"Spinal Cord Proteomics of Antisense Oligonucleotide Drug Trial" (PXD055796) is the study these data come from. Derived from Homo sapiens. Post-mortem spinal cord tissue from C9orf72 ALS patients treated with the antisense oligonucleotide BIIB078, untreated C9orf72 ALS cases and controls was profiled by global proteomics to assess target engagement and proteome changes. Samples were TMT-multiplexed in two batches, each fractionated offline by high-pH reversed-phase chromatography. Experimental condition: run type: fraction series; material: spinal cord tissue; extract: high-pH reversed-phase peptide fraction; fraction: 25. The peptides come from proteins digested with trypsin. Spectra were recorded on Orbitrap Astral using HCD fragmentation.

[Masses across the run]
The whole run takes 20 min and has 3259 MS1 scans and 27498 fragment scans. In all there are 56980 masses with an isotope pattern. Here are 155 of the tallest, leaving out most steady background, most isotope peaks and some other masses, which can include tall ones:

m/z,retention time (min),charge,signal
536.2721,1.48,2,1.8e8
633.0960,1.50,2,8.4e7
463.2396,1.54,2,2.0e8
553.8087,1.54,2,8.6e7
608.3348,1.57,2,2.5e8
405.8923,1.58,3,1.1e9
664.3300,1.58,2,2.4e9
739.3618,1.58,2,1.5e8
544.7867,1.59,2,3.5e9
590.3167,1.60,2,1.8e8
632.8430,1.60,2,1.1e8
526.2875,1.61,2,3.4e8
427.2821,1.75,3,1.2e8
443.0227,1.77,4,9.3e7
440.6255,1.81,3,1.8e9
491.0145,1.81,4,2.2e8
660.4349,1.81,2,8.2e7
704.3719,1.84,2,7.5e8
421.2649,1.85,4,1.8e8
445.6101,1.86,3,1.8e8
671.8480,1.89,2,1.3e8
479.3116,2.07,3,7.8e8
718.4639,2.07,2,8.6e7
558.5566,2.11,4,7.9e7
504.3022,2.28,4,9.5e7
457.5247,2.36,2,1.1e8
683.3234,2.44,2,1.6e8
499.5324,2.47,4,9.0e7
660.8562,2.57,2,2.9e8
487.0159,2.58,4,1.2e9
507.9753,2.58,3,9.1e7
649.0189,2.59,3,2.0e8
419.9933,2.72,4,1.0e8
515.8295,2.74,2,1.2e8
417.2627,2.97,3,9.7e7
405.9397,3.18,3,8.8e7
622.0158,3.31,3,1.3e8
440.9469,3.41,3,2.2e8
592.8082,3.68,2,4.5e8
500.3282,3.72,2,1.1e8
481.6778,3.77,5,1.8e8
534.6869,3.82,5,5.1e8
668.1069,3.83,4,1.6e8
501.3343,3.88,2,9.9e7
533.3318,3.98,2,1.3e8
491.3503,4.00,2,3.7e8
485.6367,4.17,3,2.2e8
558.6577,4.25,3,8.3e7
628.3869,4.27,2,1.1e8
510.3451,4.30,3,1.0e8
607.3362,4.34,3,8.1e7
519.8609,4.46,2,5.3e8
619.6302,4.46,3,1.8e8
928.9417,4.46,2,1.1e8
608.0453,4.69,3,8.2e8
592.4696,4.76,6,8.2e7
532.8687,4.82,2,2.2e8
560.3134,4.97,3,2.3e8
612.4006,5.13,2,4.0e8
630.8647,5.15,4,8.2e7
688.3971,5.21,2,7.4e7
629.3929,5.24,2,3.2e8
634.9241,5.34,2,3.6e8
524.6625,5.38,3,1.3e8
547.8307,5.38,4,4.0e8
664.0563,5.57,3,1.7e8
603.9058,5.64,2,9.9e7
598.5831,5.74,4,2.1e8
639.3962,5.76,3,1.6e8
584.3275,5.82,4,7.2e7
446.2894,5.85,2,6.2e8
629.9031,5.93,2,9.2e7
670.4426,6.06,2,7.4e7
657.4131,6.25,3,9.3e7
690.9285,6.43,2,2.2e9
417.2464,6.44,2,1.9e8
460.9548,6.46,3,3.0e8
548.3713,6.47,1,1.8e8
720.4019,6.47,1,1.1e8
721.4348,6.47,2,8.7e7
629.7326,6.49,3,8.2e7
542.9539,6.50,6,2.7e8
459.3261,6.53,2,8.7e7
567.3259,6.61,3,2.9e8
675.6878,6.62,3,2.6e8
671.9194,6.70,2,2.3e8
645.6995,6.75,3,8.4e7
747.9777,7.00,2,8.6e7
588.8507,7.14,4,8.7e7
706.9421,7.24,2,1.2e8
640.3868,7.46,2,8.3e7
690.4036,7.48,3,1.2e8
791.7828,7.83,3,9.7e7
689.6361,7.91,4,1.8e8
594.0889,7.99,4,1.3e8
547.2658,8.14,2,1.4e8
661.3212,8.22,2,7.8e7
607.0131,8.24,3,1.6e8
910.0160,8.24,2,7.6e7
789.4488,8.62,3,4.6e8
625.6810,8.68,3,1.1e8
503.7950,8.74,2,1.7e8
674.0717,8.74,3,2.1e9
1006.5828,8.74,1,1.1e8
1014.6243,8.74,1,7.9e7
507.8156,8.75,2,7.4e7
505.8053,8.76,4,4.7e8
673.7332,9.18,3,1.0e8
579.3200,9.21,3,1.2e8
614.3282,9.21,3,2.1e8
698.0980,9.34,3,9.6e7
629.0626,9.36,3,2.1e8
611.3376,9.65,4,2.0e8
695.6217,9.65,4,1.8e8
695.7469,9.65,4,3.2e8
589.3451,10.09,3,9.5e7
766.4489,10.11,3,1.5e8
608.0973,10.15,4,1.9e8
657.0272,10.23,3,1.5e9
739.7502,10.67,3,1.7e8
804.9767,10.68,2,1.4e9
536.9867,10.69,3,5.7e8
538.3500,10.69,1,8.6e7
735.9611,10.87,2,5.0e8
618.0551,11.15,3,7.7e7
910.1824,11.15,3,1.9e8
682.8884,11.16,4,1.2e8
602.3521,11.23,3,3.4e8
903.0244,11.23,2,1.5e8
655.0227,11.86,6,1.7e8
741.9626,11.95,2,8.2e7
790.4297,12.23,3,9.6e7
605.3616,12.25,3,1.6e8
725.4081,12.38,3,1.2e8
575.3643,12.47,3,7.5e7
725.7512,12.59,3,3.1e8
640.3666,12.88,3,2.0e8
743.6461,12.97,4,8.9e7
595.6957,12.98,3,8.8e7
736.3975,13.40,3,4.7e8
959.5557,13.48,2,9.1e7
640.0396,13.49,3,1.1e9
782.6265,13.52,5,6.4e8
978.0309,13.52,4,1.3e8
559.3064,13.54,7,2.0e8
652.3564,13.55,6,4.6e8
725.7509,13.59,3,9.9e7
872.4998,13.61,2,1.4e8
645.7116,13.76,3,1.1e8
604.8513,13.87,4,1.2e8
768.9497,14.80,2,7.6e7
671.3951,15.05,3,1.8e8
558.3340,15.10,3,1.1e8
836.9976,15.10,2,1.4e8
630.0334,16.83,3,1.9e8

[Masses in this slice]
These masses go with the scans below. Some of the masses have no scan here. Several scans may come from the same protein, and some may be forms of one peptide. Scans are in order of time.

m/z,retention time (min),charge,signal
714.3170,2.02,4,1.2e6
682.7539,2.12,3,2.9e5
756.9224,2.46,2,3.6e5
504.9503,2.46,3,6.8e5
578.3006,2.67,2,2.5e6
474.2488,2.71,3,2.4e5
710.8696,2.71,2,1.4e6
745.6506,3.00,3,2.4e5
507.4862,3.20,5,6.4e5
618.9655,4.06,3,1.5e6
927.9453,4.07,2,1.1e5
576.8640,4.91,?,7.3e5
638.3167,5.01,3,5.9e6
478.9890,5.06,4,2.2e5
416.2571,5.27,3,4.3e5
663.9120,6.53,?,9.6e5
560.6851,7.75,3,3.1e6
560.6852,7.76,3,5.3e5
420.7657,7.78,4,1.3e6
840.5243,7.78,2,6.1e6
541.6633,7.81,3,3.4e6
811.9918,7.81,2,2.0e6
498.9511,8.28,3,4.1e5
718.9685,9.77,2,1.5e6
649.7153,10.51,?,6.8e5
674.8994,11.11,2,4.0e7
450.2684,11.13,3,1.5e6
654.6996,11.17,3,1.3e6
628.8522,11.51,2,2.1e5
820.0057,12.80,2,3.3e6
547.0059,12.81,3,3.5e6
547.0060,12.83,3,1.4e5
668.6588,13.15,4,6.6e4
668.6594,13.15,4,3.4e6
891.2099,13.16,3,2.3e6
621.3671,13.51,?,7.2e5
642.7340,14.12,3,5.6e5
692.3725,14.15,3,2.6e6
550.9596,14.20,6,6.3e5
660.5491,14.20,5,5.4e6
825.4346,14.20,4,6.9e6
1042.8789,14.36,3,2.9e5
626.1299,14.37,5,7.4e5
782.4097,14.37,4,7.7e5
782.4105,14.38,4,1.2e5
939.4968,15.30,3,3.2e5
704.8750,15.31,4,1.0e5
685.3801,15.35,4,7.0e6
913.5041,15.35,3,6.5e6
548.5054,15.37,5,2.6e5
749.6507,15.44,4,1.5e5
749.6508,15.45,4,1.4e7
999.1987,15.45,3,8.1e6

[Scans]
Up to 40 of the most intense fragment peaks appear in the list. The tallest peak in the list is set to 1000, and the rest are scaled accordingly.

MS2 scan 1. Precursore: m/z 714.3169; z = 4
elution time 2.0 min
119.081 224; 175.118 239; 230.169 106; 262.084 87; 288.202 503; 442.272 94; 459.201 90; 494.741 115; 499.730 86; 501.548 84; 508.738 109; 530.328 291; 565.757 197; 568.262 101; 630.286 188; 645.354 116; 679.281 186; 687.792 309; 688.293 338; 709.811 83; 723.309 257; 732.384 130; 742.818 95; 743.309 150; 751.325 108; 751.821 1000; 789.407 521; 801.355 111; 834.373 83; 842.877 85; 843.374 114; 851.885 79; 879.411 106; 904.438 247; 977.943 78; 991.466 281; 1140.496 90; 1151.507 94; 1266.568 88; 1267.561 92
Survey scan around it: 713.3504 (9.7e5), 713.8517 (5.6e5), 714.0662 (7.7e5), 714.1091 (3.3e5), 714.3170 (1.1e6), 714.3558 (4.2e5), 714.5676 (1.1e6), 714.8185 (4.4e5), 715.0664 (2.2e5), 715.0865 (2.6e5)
Top candidate: (+304.21)-HYC(+57.02)NHNEDAGVTC(+57.02)SDGSDLELR as its M+1 isotope
ID confidence: firm, 99%
Peak annotations:
b10++ 751.82
y7 789.41
y2 288.20
b8++ isotope 688.29
b8++ 687.79
y4 530.33
y9 991.47
b9++ 723.31
y8 904.44
y1 175.12
b6++ 565.76
b8-NH3++ 679.28
b10-NH3++ 743.31
y6 732.38
y5 645.35
b12-NH3++ 843.37
b11++ 801.36
b5++ 508.74
b4 879.41
b10-H2O++ 742.82
b1 442.27
y10 1151.51
int. TC(+57.02) 262.08
b5-H2O++ 499.73
b12-H2O++ 842.88
b10+++ 501.55
precursor-NH3++++ 709.81
b12++ 851.89

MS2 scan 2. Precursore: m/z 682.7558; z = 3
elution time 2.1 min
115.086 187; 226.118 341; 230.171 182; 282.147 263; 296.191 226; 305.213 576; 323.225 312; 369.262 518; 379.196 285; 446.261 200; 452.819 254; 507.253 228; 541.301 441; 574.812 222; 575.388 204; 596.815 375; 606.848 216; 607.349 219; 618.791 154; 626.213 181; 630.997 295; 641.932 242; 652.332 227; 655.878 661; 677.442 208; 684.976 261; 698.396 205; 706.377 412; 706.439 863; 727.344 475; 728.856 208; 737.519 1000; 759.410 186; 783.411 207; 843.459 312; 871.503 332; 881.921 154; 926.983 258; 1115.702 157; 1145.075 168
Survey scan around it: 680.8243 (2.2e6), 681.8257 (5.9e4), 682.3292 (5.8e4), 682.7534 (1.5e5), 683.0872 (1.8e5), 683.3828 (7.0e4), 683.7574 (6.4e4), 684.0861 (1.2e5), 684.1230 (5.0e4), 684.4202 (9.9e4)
Top candidate: (+304.21)-K(+304.21)PPPSPQPTGK(+304.21)
ID confidence: good, 90%
Peak annotations:
b1 737.52
y4 706.44
cleaved tag 305.21
b1++ 369.26
int. PPPS 379.20
int. PPSPQ 507.25
y3-H2O++ 296.19
y9++ isotope 607.35
y9++ 606.85
b5 1115.70

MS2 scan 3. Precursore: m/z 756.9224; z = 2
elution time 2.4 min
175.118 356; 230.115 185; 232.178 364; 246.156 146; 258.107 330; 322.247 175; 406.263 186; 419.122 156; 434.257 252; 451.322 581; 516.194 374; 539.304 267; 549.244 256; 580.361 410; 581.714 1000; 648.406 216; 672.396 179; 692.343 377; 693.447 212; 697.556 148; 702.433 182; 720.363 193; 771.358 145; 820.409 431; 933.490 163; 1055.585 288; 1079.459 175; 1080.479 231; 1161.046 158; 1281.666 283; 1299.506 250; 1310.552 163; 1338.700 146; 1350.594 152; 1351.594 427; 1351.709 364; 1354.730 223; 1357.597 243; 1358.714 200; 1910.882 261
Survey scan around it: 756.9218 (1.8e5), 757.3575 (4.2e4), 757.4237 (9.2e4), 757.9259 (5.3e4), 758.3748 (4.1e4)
Top candidate: (+304.21)-EEEQIEK(+304.21)
ID confidence: good, 95%
Peak annotations:
y1 451.32
b4 820.41
y2 580.36
b3 692.34
b1 434.26
y3 693.45
a1 406.26
b5 933.49

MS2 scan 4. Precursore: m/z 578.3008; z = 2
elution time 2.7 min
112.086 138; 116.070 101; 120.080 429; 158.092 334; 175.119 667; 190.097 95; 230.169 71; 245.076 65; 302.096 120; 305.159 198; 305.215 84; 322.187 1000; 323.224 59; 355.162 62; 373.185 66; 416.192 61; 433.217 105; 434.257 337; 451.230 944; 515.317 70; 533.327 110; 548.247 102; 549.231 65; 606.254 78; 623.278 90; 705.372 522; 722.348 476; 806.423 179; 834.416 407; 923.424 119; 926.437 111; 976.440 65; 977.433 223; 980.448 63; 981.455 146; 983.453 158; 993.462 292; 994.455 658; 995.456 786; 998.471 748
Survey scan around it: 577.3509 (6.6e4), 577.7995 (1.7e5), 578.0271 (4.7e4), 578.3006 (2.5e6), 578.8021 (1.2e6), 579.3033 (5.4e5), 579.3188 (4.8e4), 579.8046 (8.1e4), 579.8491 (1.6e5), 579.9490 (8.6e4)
Top candidate: (+304.21)-EVGDEFR
ID confidence: firm, 98%
Peak annotations:
y2 322.19
y3 451.23
y1 175.12
b4 705.37
y6 722.35
immonium F 120.08
b5 834.42
b1 434.26
y1-NH3 158.09
y2-NH3 305.16
a5 806.42
immonium R-NH3 112.09
int. GDE 302.10
b2 533.33
y3-H2O 433.22
y4-H2O 548.25
y5 623.28
cleaved tag 305.22
y5-NH3 606.25
b2-H2O 515.32
int. DE 245.08
y4-NH3 549.23

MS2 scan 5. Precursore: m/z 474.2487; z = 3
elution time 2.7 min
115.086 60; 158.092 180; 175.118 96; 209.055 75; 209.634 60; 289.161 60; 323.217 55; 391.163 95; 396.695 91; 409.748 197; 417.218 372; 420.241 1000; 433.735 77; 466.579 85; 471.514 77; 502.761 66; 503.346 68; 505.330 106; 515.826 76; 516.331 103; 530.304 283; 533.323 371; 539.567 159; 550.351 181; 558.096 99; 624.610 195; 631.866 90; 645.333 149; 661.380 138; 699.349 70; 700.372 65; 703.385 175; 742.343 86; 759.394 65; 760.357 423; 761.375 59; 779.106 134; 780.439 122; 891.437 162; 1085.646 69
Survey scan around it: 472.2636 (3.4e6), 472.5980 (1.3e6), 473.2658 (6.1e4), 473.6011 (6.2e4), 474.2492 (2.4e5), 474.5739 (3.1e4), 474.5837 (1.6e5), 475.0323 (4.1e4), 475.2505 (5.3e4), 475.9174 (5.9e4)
Top candidate: (+304.21)-DLQDDIQNR
ID confidence: firm, 99%
Peak annotations:
b1 420.24
y6 760.36
y3 417.22
b2 533.32
y4 530.30
y1-NH3 158.09
b5 891.44
y5 645.33
b3 661.38
a2 505.33
y1 175.12
y6-H2O 742.34
y2 289.16

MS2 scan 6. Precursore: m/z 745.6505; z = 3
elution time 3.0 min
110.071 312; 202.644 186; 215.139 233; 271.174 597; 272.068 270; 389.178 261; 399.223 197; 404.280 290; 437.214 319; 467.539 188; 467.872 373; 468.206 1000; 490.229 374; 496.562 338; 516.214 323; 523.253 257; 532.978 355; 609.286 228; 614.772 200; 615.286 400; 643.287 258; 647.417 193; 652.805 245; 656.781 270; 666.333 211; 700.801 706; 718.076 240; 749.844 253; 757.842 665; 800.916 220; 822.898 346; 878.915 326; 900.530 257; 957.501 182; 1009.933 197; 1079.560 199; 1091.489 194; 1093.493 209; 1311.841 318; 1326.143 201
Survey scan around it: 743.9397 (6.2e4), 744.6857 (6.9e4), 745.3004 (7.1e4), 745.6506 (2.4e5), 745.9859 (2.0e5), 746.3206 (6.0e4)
Top candidate: (+304.21)-VHTEC(+57.02)C(+57.02)HGDLLEC(+57.02)ADD
ID confidence: fair, 75%
Peak annotations:
b9++ 700.80
b2++ 271.17
immonium H 110.07
b1 404.28
b8++ 643.29
b7++ 614.77
int. GDLL 399.22
b6 1091.49

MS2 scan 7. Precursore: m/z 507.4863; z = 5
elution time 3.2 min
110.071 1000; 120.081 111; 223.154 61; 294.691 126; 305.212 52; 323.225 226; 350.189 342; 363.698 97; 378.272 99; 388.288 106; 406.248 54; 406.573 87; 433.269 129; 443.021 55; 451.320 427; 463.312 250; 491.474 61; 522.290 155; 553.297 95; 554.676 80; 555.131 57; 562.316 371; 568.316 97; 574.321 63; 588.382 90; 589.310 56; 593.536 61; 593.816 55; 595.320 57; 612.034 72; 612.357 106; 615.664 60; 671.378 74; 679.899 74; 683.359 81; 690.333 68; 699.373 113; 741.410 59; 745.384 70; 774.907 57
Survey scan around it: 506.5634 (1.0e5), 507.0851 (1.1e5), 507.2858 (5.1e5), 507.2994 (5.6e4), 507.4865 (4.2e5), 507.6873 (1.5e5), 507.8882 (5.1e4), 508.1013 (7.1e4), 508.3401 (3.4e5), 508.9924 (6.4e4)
Top candidate: (+304.21)-GALPDDTEALQSLIDTHK(+304.21) as its M+1 isotope
ID confidence: speculative, 15%
Not ruled out: (+304.21)-QESLQAILNRMEEVHK(+304.21) - speculative, 10%
Peak annotations (first sequence):
immonium H 110.07
y1 451.32
b2 433.27
y2++ 294.69
y2 588.38
y9-NH3++ 671.38
y9++ 679.90
cleaved tag 305.21

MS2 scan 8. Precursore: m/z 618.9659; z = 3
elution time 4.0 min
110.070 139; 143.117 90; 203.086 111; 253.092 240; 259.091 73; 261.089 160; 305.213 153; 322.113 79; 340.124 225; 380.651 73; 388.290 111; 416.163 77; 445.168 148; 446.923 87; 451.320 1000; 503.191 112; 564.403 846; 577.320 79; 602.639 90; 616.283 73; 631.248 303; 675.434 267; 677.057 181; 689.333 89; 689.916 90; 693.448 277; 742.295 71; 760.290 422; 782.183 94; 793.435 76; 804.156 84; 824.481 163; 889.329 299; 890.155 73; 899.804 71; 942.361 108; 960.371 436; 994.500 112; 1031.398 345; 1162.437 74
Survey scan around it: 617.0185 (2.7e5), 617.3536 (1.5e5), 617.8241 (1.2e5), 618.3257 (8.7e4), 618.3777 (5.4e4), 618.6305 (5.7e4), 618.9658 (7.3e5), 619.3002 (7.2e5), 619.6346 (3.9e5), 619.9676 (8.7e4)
Top candidate: DHSYQEEAAMELK(+304.21)
ID confidence: firm, 99%
Peak annotations:
y1 451.32
y2 564.40
b8 960.37
b6 760.29
b9 1031.40
b5 631.25
b7 889.33
y3 693.45
y3-H2O 675.43
b2 253.09
b3 340.12
y4 824.48
int. ME 261.09
cleaved tag 305.21
b7++ 445.17
immonium H 110.07
b4 503.19
int. AM 203.09
b8-H2O 942.36
b3-H2O 322.11
b10 1162.44
b6++ 380.65
int. EE 259.09

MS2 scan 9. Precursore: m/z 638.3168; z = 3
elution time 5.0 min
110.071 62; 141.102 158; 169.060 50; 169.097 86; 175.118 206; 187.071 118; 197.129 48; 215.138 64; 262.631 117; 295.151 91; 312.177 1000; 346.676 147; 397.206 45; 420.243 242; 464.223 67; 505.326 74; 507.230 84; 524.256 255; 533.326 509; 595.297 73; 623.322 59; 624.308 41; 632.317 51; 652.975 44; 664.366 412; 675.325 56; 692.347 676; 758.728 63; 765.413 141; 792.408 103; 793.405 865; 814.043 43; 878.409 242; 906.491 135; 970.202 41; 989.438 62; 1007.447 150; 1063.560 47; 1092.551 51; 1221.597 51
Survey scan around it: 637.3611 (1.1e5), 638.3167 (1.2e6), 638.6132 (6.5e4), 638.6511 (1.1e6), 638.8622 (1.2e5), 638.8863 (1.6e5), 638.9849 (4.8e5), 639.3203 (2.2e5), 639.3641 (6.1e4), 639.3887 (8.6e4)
Top candidate: (+304.21)-DIMEIEGEPAPDHR
ID confidence: firm, 99%
Peak annotations:
y2 312.18
b4 793.41
y6 692.35
b2 533.33
b3 664.37
y4 524.26
b1 420.24
y8 878.41
y1 175.12
int. PA-CO 141.10
y9 1007.45
y6++ 346.68
a4 765.41
b5 906.49
int. EG 187.07
y4++ 262.63
y2-NH3 295.15
int. PA 169.10
y4-NH3 507.23
a2 505.33
y5 595.30
y9-H2O 989.44
immonium H 110.07
y6-NH3 675.33
b8 1221.60
b7 1092.55
precursor-H2O+++ 632.32
int. EG-H2O 169.06

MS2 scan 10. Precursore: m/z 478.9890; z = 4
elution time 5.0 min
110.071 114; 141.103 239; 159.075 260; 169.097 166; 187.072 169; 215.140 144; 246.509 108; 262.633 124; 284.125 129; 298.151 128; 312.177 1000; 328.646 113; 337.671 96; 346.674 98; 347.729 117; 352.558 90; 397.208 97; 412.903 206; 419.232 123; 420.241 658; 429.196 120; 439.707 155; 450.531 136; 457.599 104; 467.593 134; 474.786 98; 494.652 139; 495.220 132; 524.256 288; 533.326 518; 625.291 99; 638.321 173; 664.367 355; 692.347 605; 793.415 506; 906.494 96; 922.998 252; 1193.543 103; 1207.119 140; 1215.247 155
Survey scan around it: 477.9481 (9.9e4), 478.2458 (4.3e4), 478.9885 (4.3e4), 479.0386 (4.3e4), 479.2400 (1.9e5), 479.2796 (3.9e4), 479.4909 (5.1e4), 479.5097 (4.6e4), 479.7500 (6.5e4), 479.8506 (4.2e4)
Same neutral mass as scan 9, in a different charge state and at about the same time. Recurring here: scan 9's b3, b4, b5, y2, y4, y4++, y6 and y6++.
Top candidate: (+304.21)-DIMEIEGEPAPDHR
ID confidence: firm, 99%
Peak annotations:
y2 312.18
b1 420.24
y6 692.35
b2 533.33
b4 793.42
b3 664.37
y4 524.26
int. EG-CO 159.08
int. PA-CO 141.10
precursor+++ 638.32
int. EG 187.07
int. PA 169.10
y8++ 439.71
y9-H2O++ 495.22
int. GEP 284.13
y5++ 298.15
y4++ 262.63
int. EIEG 429.20
immonium H 110.07
y11++ 625.29
y6++ 346.67
y6-H2O++ 337.67
b5 906.49

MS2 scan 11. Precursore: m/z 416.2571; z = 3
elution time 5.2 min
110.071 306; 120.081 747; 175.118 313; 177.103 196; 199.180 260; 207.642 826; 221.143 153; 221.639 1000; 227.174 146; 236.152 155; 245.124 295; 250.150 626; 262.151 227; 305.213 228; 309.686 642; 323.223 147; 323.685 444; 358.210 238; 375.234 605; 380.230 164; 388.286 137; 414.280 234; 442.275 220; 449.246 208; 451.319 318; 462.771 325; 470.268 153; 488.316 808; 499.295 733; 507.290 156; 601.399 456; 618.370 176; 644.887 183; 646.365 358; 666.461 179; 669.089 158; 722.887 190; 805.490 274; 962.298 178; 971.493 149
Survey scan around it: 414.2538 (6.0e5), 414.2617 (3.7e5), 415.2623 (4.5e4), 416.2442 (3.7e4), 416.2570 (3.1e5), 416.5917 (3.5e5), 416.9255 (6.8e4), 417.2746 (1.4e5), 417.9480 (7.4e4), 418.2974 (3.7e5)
Top candidate: (+304.21)-HGFLILSR
ID confidence: firm, 99%
Peak annotations:
b1++ 221.64
y4 488.32
immonium F 120.08
b2 499.30
b2++ 250.15
y3 375.23
y5 601.40
b3++ 323.69
b3 646.37
y1 175.12
immonium H 110.07
y2-NH3 245.12
y7 805.49
int. LI-CO 199.18
y3-NH3 358.21
a1 414.28
cleaved tag 305.21
y2 262.15
b1 442.28
a3 618.37
b4++ 380.23
y4-NH3++ 236.15
int. LI 227.17

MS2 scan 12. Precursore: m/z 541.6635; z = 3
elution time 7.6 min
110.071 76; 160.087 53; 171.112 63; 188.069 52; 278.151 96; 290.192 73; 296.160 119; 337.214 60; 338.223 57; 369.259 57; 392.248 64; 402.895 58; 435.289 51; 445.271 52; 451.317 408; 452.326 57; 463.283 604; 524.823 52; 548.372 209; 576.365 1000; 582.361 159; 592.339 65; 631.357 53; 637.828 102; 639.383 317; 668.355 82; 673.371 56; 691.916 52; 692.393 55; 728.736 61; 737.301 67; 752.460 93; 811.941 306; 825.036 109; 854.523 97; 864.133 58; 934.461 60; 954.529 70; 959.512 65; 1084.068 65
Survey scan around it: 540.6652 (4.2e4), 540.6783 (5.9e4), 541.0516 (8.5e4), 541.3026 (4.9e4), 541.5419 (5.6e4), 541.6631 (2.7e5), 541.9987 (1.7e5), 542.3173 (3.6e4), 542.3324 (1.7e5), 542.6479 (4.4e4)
Top candidate: (+304.21)-SAIPPTLGMK(+304.21)
ID confidence: firm, 99%
Peak annotations:
b3 576.37
b2 463.28
y1 451.32
y3 639.38
a3 548.37
y2 582.36
int. PPT 296.16
int. PPT-H2O 278.15
y4 752.46
b1 392.25
int. LG 171.11
b2-H2O 445.27
a2 435.29

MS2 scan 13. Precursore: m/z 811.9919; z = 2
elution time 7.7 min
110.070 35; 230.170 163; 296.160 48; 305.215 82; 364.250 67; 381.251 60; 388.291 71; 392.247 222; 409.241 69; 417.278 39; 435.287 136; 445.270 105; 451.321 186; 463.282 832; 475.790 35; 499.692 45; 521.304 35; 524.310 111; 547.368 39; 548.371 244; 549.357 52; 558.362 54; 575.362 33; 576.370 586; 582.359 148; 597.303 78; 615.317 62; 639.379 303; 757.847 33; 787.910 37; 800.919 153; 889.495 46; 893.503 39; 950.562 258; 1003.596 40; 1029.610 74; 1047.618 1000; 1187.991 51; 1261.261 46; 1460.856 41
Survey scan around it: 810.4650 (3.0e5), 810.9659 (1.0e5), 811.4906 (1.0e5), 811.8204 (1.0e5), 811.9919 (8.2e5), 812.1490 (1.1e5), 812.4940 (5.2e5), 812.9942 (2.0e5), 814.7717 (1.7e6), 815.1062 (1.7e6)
Same neutral mass as scan 12, in a different charge state and at about the same time. Shared peaks include that scan's b1, b2, b3, y1, y2 and y3.
Top candidate: (+304.21)-SAIPPTLGMK(+304.21)
ID confidence: firm, 99%
Peak annotations:
y7 1047.62
b2 463.28
b3 576.37
y3 639.38
y6 950.56
a3 548.37
b1 392.25
y1 451.32
y2 582.36
a2 435.29
y7++ 524.31
b2-H2O 445.27
cleaved tag 305.22
int. PPTLGM 597.30
y7-H2O 1029.61
int. IPPT 409.24
a1 364.25
b3-H2O 558.36
int. PPT 296.16
y6++ 475.79

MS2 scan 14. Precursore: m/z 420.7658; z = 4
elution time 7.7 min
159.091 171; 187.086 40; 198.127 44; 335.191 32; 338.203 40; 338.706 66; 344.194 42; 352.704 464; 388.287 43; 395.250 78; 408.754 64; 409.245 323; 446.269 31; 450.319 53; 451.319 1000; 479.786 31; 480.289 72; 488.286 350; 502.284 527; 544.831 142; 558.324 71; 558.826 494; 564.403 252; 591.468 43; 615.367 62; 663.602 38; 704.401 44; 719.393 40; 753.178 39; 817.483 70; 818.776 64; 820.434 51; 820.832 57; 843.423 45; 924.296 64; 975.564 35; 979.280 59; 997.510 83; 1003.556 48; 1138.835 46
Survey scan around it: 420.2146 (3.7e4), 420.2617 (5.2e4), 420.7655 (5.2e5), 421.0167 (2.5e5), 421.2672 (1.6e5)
Top candidate: (+304.21)-RNEIWLLK(+304.21)
ID confidence: good, 95%
Peak annotations:
y1 451.32
b5++ 502.28
b6++ 558.83
b3++ 352.70
b4++ 409.25
y2 564.40
immonium W 159.09
y6-NH3++ 544.83
b2-NH3 558.32
b4 817.48
b7++ 615.37
b5 1003.56
b3 704.40
a5 975.56

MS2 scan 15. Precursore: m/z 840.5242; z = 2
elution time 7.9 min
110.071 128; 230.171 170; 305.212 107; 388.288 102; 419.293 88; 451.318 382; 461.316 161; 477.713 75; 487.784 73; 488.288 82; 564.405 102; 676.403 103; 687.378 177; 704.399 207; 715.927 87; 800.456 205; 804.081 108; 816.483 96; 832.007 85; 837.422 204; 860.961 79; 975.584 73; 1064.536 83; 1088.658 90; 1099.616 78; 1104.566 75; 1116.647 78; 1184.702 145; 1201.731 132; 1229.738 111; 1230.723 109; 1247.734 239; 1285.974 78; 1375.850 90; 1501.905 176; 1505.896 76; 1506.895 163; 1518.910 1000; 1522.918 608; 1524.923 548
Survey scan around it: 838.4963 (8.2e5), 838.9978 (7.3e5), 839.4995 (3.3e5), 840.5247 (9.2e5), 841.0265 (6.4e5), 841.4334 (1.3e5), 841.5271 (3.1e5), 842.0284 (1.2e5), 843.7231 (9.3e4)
Same neutral mass as scan 14, at another charge and at about the same time. Recurring here: that scan's b3, y1 and y2.
Top candidate: (+304.21)-RNEIWLLK(+304.21)
ID confidence: good, 90%
Peak annotations:
y1 451.32
b3 704.40
b4-NH3 800.46
b3-NH3 687.38
b1 461.32
y7-H2O 1201.73
b7 1229.74
cleaved tag 305.21
a3 676.40
y2 564.41
y6-NH3 1088.66
precursor-NH3++ 832.01
b6-NH3 1099.62
b6 1116.65

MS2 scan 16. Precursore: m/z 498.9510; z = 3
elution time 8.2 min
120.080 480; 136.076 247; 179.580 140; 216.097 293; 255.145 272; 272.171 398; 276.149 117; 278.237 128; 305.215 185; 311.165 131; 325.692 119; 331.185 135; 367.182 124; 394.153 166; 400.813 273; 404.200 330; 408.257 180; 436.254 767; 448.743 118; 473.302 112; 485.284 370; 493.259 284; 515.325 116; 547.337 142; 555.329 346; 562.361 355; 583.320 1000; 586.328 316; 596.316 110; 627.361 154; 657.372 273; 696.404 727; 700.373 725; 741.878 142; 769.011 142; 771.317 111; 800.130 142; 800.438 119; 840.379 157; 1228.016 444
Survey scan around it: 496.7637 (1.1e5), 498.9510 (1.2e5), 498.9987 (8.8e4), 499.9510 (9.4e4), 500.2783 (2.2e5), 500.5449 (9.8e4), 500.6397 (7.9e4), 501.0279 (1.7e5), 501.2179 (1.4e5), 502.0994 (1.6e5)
Top candidate: (+304.21)-MFIVNTNVPR
ID confidence: firm, 99%
Peak annotations:
b2 583.32
b1 436.25
b3 696.40
y6 700.37
immonium F 120.08
y2 272.17
y4 485.28
a2 555.33
y5 586.33
int. NT 216.10
y2-NH3 255.15
cleaved tag 305.22
a1 408.26

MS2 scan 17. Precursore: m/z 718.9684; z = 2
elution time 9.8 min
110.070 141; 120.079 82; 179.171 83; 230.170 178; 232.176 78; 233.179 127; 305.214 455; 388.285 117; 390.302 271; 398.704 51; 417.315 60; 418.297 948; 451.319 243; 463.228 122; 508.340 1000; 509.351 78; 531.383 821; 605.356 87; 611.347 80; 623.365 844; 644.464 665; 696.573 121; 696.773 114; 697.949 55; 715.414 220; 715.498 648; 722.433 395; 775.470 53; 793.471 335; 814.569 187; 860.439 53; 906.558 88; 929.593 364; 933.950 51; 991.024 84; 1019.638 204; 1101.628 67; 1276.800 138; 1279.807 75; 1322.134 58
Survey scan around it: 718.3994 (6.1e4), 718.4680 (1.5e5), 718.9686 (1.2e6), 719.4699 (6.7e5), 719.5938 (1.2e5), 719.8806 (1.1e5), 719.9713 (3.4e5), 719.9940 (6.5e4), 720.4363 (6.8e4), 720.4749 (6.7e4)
Top candidate: (+304.21)-LLLAPSSK(+304.21)
ID confidence: fair, 80%
Peak annotations:
b1 418.30
b2 531.38
b3 644.46
b4 715.50
cleaved tag 305.21
y4 722.43
y5 793.47
a1 390.30
y1 451.32
y7 1019.64
y6 906.56

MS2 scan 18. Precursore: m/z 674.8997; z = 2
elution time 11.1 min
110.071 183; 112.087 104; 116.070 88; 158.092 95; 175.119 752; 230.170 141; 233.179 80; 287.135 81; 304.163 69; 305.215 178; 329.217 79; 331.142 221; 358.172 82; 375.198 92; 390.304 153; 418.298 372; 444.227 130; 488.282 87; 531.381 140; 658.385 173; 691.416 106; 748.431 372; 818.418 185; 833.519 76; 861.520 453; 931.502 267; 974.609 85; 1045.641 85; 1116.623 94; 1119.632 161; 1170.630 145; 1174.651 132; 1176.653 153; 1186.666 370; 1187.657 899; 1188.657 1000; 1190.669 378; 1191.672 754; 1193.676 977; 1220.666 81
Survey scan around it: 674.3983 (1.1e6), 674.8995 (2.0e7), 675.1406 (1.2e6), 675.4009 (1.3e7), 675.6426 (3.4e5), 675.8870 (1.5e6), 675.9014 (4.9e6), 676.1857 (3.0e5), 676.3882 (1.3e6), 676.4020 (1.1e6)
Top candidate: (+304.21)-LLC(+57.02)GLLAER
ID confidence: firm, 99%
Peak annotations:
y1 175.12
b5 861.52
b1 418.30
b4 748.43
y8 931.50
int. LC(+57.02)G 331.14
y7 818.42
cleaved tag 305.22
y6 658.39
a1 390.30
b2 531.38
int. LC(+57.02)GL 444.23
b3 691.42
immonium R-NH3 112.09
y1-NH3 158.09
y3 375.20
y4 488.28
b6 974.61
b7 1045.64
y3-NH3 358.17
y2-NH3 287.14
a5 833.52
y2 304.16

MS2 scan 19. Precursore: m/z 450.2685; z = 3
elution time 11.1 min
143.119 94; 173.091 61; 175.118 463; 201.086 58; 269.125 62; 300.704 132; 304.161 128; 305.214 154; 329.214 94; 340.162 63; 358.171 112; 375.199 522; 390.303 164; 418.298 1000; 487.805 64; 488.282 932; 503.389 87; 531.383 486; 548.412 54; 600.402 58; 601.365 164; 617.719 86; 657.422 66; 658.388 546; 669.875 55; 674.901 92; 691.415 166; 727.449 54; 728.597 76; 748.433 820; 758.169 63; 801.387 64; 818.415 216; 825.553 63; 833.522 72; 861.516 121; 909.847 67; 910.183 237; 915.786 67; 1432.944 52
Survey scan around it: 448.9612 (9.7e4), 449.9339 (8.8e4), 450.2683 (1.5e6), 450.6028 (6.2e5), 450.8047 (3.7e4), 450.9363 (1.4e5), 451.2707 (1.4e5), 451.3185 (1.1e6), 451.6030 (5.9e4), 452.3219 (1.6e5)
Same neutral mass as scan 18, at another charge and at about the same time. Shared peaks include that scan's b4, b5, y1, y2, y3, y4, y6 and y7.
Top candidate: (+304.21)-LLC(+57.02)GLLAER
ID confidence: firm, 99%
Peak annotations:
b1 418.30
y4 488.28
b4 748.43
y6 658.39
y3 375.20
b2 531.38
y1 175.12
y7 818.42
b3 691.42
a1 390.30
y5 601.37
cleaved tag 305.21
y2 304.16
b5 861.52
y3-NH3 358.17
precursor++ 674.90
a2 503.39
a5 833.52
y7-NH3 801.39
int. AE-CO 173.09
int. AE 201.09

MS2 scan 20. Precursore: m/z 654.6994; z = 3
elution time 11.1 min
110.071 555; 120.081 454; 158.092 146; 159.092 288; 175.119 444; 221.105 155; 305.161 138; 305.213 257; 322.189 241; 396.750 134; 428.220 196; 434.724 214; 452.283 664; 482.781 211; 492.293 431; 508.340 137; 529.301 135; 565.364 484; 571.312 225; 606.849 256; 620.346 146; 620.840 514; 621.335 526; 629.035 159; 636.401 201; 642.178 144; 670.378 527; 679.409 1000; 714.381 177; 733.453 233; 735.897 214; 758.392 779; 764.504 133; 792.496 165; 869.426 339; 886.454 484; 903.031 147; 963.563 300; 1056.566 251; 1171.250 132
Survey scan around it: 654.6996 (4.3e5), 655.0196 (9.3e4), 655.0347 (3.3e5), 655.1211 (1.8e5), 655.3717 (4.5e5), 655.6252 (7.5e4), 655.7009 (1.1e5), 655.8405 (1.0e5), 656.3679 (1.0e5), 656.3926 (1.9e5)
Top candidate: (+304.21)-FINLNGLQHEGIFR
ID confidence: firm, 99%
Peak annotations:
b3 679.41
y6 758.39
b1 452.28
immonium H 110.07
y5 621.34
y7 886.45
b2 565.36
immonium F 120.08
y1 175.12
y4 492.29
y7-NH3 869.43
b6 963.56
cleaved tag 305.21
y9 1056.57
y2 322.19
y7-H2O++ 434.72
b10++ 735.90
b4 792.50
y1-NH3 158.09
y2-NH3 305.16
a4 764.50

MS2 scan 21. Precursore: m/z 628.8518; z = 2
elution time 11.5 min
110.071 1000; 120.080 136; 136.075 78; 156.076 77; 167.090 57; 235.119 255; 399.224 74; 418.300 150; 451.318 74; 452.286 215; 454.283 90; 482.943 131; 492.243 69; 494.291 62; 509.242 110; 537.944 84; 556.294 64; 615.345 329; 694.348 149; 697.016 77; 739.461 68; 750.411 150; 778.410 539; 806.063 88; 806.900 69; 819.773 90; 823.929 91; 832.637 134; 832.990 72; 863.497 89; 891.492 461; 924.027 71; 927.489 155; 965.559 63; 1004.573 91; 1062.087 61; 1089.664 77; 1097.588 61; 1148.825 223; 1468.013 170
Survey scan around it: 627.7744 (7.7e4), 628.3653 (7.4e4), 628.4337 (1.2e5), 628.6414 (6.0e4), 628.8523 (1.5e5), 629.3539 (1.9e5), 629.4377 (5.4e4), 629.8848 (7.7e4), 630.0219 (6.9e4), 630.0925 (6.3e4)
Top candidate: (+304.21)-FYYLIHP
ID confidence: good, 90%
Peak annotations:
immonium H 110.07
b3 778.41
b4 891.49
b2 615.35
y2-H2O 235.12
b1 452.29
a3 750.41
immonium F 120.08
b5 1004.57
a4 863.50
immonium Y 136.08

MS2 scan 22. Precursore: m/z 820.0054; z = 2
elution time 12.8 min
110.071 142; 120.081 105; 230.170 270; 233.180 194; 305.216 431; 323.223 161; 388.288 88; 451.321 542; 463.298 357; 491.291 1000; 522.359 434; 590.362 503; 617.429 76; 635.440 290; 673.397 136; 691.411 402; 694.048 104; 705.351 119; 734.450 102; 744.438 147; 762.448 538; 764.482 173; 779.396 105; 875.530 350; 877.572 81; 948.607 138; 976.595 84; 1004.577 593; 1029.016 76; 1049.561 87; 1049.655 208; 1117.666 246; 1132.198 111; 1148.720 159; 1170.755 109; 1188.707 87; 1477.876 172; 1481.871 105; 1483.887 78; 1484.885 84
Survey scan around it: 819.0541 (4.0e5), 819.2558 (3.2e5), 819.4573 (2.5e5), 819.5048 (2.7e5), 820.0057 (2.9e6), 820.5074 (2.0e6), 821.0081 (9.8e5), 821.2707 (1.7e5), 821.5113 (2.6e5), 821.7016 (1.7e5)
Top candidate: (+304.21)-WVTALELAK(+304.21)
ID confidence: firm, 99%
Peak annotations:
b1 491.29
b6 1004.58
y1 451.32
b4 762.45
b2 590.36
y2 522.36
cleaved tag 305.22
b3 691.41
a1 463.30
b5 875.53
y3 635.44
b7 1117.67
y7 1049.66
y4 764.48
y8 1148.72
b4-H2O 744.44
y6 948.61
b3-H2O 673.40
a4 734.45
b8 1188.71
y5 877.57
y3-H2O 617.43

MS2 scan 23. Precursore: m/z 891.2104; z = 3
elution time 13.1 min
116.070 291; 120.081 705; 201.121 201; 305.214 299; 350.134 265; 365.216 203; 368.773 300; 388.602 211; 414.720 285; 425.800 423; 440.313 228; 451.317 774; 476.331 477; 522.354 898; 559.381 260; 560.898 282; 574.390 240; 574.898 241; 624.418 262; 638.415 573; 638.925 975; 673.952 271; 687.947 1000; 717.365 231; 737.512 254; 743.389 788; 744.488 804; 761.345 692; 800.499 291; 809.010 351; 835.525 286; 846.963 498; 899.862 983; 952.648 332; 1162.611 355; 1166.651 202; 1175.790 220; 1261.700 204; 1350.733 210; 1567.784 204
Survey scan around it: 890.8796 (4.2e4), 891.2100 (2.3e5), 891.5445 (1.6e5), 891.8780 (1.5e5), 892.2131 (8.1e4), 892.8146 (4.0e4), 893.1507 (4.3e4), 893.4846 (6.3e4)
Top candidate: (+304.21)-K(+304.21)LTPVQVLEYGEAIAK(+304.21)
ID confidence: firm, 99%
Peak annotations:
b7++ 687.95
y2 522.35
b8++ 744.49
y1 451.32
b6++ 638.42
b3++ 476.33
b2++ 425.80
b9++ 809.01
cleaved tag 305.21
b9-NH3++ 800.50
y5 835.53
int. EYG 350.13
b1 737.51
b5++ 574.39

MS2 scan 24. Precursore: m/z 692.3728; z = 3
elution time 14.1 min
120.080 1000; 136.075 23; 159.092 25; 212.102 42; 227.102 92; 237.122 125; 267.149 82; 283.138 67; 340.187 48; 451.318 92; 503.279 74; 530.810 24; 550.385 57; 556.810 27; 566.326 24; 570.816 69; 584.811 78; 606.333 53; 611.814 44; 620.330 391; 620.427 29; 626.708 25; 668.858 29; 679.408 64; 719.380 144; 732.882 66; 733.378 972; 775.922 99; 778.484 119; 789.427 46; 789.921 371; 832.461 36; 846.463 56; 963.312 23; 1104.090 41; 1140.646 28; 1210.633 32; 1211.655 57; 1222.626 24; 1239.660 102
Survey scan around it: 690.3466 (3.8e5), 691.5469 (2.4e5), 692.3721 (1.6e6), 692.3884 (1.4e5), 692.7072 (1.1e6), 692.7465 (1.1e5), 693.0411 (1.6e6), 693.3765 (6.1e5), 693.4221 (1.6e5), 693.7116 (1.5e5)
Top candidate: (+304.21)-RHPYFYAPELLFFA
ID confidence: firm, 99%
Peak annotations:
immonium F 120.08
b9++ 733.38
b7++ 620.33
b10++ 789.92
y2 237.12
b7 1239.66
int. PE 227.10
b6++ 584.81
b5++ 503.28
a7 1211.66
b11++ 846.46
int. PEL 340.19
b7-NH3++ 611.81
b8++ 668.86
b7-NH3 1222.63
immonium Y 136.08

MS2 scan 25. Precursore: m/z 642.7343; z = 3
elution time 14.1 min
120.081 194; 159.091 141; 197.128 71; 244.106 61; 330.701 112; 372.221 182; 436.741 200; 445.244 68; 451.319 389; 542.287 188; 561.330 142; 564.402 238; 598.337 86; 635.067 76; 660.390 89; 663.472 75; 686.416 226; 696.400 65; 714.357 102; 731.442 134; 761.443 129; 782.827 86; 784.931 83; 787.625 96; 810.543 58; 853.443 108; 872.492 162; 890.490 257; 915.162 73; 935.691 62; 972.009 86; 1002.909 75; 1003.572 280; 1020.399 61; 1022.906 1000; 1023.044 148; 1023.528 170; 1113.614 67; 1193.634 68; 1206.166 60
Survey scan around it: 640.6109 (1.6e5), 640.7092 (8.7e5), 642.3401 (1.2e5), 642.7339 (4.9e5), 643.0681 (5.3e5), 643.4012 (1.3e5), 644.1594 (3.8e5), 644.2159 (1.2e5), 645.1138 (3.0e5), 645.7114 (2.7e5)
Top candidate: (+304.21)-QQVTEIIFVLK(+304.21)
ID confidence: firm, 99%
Peak annotations:
y1 451.32
b6 1003.57
b5 890.49
y2 564.40
immonium F 120.08
b2 561.33
b4 761.44
y3 663.47
y4 810.54

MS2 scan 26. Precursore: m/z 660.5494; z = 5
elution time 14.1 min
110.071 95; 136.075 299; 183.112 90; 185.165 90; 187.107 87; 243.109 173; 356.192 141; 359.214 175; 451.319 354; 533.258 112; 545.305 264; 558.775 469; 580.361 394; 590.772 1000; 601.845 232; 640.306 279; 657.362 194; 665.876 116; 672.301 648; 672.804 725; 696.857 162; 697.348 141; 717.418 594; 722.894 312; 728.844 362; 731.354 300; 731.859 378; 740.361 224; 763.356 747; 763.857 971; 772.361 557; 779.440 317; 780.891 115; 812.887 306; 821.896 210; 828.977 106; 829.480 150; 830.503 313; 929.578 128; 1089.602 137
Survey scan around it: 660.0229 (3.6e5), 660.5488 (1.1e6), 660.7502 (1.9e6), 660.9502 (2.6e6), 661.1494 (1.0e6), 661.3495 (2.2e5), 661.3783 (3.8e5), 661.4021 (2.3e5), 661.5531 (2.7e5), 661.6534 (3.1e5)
Top candidate: (+304.21)-RM(+15.99)PC(+57.02)AEDYLSVVLNQLC(+57.02)VLHEK(+304.21)
ID confidence: firm, 99%
Peak annotations:
b7++ 590.77
b10-NH3++ 763.86
b10-H2O++ 763.36
b8++ isotope 672.80
b8++ 672.30
y3 717.42
b10++ 772.36
y2 580.36
b9++ 728.84
y1 451.32
y10++ 779.44
y4 830.50
y9++ 722.89
b11-H2O++ 812.89
immonium Y 136.08
y6++ 545.31
y7++ 601.85
b11++ 821.90
y8-NH3++ 657.36
y3++ 359.21
int. NQ 243.11
y11++ isotope 829.48
int. LNQ 356.19
y6 1089.60
y5 929.58
y8++ 665.88
b6++ 533.26
y11++ 828.98
immonium H 110.07
int. SV 187.11

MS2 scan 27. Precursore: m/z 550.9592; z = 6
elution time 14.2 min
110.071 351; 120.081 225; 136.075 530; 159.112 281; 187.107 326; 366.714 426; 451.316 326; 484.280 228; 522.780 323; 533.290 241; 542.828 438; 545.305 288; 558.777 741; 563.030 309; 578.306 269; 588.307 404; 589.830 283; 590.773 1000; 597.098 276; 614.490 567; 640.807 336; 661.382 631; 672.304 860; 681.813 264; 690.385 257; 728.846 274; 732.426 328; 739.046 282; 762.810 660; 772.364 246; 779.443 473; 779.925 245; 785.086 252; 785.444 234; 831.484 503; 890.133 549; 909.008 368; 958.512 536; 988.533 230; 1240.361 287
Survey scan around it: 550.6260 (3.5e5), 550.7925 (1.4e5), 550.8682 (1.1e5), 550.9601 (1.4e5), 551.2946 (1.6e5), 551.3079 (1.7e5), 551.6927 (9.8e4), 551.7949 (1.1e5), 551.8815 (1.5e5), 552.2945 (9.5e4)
Top candidate: (+304.21)-RM(+15.99)PC(+57.02)AEDYLSVVLNQLC(+57.02)VLHEK(+304.21) as its M+2 isotope
ID confidence: tentative, 60%
Not ruled out: (+304.21)-RMP(+15.99)C(+57.02)AEDYLSVVLNQLC(+57.02)VLHEK(+304.21) as its M+2 isotope - speculative, 5%
Peak annotations (first sequence):
b7++ 590.77
b8++ 672.30
immonium Y 136.08
y10++ 779.44
immonium H 110.07
y1 451.32
y6++ 545.31
b9++ 728.85
b10++ 772.36

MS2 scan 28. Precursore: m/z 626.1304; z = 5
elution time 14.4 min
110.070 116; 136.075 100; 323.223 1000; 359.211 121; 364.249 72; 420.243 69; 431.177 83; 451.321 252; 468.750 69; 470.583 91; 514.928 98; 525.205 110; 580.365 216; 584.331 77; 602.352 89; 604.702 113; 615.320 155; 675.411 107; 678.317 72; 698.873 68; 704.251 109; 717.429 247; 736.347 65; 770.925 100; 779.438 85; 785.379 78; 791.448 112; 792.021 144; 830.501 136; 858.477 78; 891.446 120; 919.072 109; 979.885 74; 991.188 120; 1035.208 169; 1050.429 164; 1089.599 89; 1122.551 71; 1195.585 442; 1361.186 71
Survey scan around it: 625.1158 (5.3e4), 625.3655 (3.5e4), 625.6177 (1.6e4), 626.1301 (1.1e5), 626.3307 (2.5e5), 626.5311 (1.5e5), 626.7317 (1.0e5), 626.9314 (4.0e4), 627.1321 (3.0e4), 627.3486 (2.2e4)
Compared with scan 26, the neutral mass is about 172.09 Da lighter. Shared peaks include that scan's y1, y2, y3, y3++, y4, y6 and y10++.
Top candidate: (+304.21)-MPC(+57.02)AEDYLSVVLNQLC(+57.02)VLHEK(+304.21)
ID confidence: good, 90%
Peak annotations:
y1 451.32
y3 717.43
y2 580.37
y4 830.50
y3++ 359.21
immonium H 110.07
immonium Y 136.08
y10-NH3++ 770.93
y6 1089.60
y10++ 779.44

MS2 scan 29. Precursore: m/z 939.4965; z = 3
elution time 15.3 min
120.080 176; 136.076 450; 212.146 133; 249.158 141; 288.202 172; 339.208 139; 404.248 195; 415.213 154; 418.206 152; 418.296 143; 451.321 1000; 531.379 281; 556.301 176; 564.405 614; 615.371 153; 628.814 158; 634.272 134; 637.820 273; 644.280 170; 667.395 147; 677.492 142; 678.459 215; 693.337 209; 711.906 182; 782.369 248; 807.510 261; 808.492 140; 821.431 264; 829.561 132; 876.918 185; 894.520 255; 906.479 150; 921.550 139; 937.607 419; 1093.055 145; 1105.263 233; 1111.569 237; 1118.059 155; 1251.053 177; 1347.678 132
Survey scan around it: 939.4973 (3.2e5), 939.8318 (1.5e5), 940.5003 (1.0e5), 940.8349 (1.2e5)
Top candidate: (+304.21)-LIFESC(+57.02)GYEANYLGSMLIK(+304.21)
ID confidence: firm, 99%
Peak annotations:
y1 451.32
y2 564.41
immonium Y 136.08
b2 531.38
b4 807.51
b5 894.52
b7 1111.57
b3 678.46
immonium F 120.08
b1 418.30
y3 677.49

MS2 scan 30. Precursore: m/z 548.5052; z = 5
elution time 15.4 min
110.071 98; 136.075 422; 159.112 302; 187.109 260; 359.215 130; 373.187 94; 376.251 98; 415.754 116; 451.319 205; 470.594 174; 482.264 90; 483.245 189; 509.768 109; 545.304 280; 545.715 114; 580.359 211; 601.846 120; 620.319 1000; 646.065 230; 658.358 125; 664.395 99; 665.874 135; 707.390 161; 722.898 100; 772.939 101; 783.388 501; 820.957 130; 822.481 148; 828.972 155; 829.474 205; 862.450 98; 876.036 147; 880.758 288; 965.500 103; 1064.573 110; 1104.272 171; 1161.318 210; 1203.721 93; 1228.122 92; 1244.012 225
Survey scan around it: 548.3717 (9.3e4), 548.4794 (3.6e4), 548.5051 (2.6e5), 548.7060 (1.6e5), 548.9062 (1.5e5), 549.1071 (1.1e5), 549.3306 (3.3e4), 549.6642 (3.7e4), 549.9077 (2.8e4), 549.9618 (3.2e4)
Compared with scan 28, the neutral mass is about 388.13 Da lighter. Shared peaks include scan 28's y1, y2 and y3++.
Top candidate: (+304.21)-AEDYLSVVLNQLC(+57.02)VLHEK(+304.21)
ID confidence: firm, 99%
Peak annotations:
b3 620.32
b4 783.39
immonium Y 136.08
int. SV-CO 159.11
y6++ 545.30
int. SV 187.11
y2 580.36
y11++ isotope 829.47
y1 451.32
y11++ 828.97
y8++ 665.87
y3++ 359.22
y7++ 601.85
y4++ 415.75
b6-H2O 965.50
y9++ 722.90
immonium H 110.07
b1 376.25
int. LC(+57.02)V 373.19
y9+++ 482.26

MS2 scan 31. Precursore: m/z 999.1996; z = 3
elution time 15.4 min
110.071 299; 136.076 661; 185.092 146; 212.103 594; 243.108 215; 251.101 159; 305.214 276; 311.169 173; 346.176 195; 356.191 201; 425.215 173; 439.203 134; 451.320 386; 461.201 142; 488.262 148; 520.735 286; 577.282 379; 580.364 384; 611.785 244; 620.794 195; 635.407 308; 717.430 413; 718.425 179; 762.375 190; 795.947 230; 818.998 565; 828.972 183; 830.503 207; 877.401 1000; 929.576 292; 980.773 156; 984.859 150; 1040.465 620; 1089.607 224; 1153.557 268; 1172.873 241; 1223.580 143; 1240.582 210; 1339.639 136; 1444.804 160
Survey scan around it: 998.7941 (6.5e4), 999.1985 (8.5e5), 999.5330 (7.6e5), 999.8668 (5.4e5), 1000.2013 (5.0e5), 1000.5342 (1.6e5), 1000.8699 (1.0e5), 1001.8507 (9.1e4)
Relative to scan 28, this peptide measures about 131.04 Da lighter. The peaks in common include that scan's y1, y2, y3, y4 and y6.
Top candidate: (+304.21)-PC(+57.02)AEDYLSVVLNQLC(+57.02)VLHEK(+304.21)
ID confidence: firm, 99%
Peak annotations:
b5 877.40
immonium Y 136.08
b6 1040.47
y3 717.43
y1 451.32
y2 580.36
immonium H 110.07
y5 929.58
cleaved tag 305.21
b7 1153.56
y6 1089.61
int. NQ 243.11
b8 1240.58
y4 830.50
int. LNQ 356.19
b4 762.38
y11++ 828.97
y9 1444.80
b9 1339.64

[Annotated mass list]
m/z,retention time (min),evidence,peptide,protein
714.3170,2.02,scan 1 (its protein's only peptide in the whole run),(+304.21)-HYC(+57.02)NHNEDAGVTC(+57.02)SDGSDLELR as its M+1 isotope,CD163 (rests on one peptide)
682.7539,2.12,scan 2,(+304.21)-K(+304.21)PPPSPQPTGK(+304.21),OS9 (or a close relative)
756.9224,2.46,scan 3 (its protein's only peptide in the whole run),(+304.21)-EEEQIEK(+304.21),MAP2 (rests on one peptide)
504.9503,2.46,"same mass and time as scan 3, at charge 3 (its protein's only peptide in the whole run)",(+304.21)-EEEQIEK(+304.21),MAP2 (rests on one peptide)
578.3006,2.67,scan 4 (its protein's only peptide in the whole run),(+304.21)-EVGDEFR,POFUT2 (rests on one peptide)
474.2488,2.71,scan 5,(+304.21)-DLQDDIQNR,MACF1
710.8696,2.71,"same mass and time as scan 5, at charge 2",(+304.21)-DLQDDIQNR,MACF1
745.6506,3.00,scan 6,(+304.21)-VHTEC(+57.02)C(+57.02)HGDLLEC(+57.02)ADD (uncertain),"ALB, if the peptide is right"
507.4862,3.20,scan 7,(+304.21)-GALPDDTEALQSLIDTHK(+304.21) as its M+1 isotope (only a guess),"MACF1, if the peptide is right"
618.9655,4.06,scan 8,DHSYQEEAAMELK(+304.21),MOG
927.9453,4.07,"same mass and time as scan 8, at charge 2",DHSYQEEAAMELK(+304.21),MOG
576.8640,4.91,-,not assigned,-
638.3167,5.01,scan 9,(+304.21)-DIMEIEGEPAPDHR,MACF1
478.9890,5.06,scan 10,(+304.21)-DIMEIEGEPAPDHR,MACF1
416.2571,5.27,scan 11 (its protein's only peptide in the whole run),(+304.21)-HGFLILSR,CPSF1 (rests on one peptide)
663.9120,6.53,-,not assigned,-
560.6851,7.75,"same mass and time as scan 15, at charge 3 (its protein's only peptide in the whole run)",(+304.21)-RNEIWLLK(+304.21),HEBP1 (rests on one peptide)
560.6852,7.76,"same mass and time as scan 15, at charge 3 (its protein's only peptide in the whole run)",(+304.21)-RNEIWLLK(+304.21),HEBP1 (rests on one peptide)
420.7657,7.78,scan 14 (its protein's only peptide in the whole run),(+304.21)-RNEIWLLK(+304.21),HEBP1 (rests on one peptide)
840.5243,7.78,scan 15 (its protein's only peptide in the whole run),(+304.21)-RNEIWLLK(+304.21),HEBP1 (rests on one peptide)
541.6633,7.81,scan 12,(+304.21)-SAIPPTLGMK(+304.21),MAOB
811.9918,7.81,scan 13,(+304.21)-SAIPPTLGMK(+304.21),MAOB
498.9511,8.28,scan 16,(+304.21)-MFIVNTNVPR,MIF
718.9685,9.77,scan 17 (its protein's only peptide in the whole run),(+304.21)-LLLAPSSK(+304.21) (uncertain),"MOV10, if the peptide is right (rests on one peptide)"
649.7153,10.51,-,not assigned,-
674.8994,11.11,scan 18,(+304.21)-LLC(+57.02)GLLAER,MIF
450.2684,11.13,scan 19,(+304.21)-LLC(+57.02)GLLAER,MIF
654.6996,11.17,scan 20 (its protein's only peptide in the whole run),(+304.21)-FINLNGLQHEGIFR,ARHGAP4 (rests on one peptide)
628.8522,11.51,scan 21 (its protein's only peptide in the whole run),(+304.21)-FYYLIHP,HAPLN1 (rests on one peptide)
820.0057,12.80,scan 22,(+304.21)-WVTALELAK(+304.21),OSBP
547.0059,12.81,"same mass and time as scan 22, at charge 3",(+304.21)-WVTALELAK(+304.21),OSBP
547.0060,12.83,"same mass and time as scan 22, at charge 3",(+304.21)-WVTALELAK(+304.21),OSBP
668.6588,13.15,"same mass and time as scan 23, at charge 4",(+304.21)-K(+304.21)LTPVQVLEYGEAIAK(+304.21),SORBS1
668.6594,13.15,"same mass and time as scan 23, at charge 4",(+304.21)-K(+304.21)LTPVQVLEYGEAIAK(+304.21),SORBS1
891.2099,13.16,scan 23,(+304.21)-K(+304.21)LTPVQVLEYGEAIAK(+304.21),SORBS1
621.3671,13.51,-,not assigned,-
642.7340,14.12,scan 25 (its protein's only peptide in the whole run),(+304.21)-QQVTEIIFVLK(+304.21),MON2 (rests on one peptide)
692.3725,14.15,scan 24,(+304.21)-RHPYFYAPELLFFA,ALB
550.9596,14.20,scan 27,(+304.21)-RM(+15.99)PC(+57.02)AEDYLSVVLNQLC(+57.02)VLHEK(+304.21) as its M+2 isotope (uncertain),"ALB, if the peptide is right"
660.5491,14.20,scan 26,(+304.21)-RM(+15.99)PC(+57.02)AEDYLSVVLNQLC(+57.02)VLHEK(+304.21),ALB
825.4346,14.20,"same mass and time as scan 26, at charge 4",(+304.21)-RM(+15.99)PC(+57.02)AEDYLSVVLNQLC(+57.02)VLHEK(+304.21),ALB
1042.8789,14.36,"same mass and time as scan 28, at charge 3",(+304.21)-MPC(+57.02)AEDYLSVVLNQLC(+57.02)VLHEK(+304.21),ALB
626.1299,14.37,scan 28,(+304.21)-MPC(+57.02)AEDYLSVVLNQLC(+57.02)VLHEK(+304.21),ALB
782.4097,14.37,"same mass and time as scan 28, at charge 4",(+304.21)-MPC(+57.02)AEDYLSVVLNQLC(+57.02)VLHEK(+304.21),ALB
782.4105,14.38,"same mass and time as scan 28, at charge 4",(+304.21)-MPC(+57.02)AEDYLSVVLNQLC(+57.02)VLHEK(+304.21),ALB
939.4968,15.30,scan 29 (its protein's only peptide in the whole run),(+304.21)-LIFESC(+57.02)GYEANYLGSMLIK(+304.21),ANKS1A (rests on one peptide)
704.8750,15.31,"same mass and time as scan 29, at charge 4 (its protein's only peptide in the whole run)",(+304.21)-LIFESC(+57.02)GYEANYLGSMLIK(+304.21),ANKS1A (rests on one peptide)
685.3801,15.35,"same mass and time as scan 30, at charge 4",(+304.21)-AEDYLSVVLNQLC(+57.02)VLHEK(+304.21),ALB
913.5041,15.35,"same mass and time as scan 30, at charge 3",(+304.21)-AEDYLSVVLNQLC(+57.02)VLHEK(+304.21),ALB
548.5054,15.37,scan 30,(+304.21)-AEDYLSVVLNQLC(+57.02)VLHEK(+304.21),ALB
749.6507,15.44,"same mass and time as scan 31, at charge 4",(+304.21)-PC(+57.02)AEDYLSVVLNQLC(+57.02)VLHEK(+304.21),ALB
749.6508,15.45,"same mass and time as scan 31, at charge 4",(+304.21)-PC(+57.02)AEDYLSVVLNQLC(+57.02)VLHEK(+304.21),ALB
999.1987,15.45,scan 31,(+304.21)-PC(+57.02)AEDYLSVVLNQLC(+57.02)VLHEK(+304.21),ALB

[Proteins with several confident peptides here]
- Scans 5, 9 and 10: 2 peptides of Microtubule-actin cross-linking factor 1, isoforms 1/2/3/4/5 (MACF1, Q9UPN3). These scans cover residues 3661-3669 and 4067-4080 of its 7388 residues. Scan 7 may belong here too.
- Scans 16, 18 and 19: 2 peptides of Macrophage migration inhibitory factor (MIF, P14174). These scans cover residues 3-12 and 79-87 of its 115 residues.
- Scans 24, 26, 28, 30 and 31: 5 peptides of Albumin (ALB, P02768). These scans cover residues 169-182 and 469-490 of its 609 residues. Scans 6 and 27 may belong here too.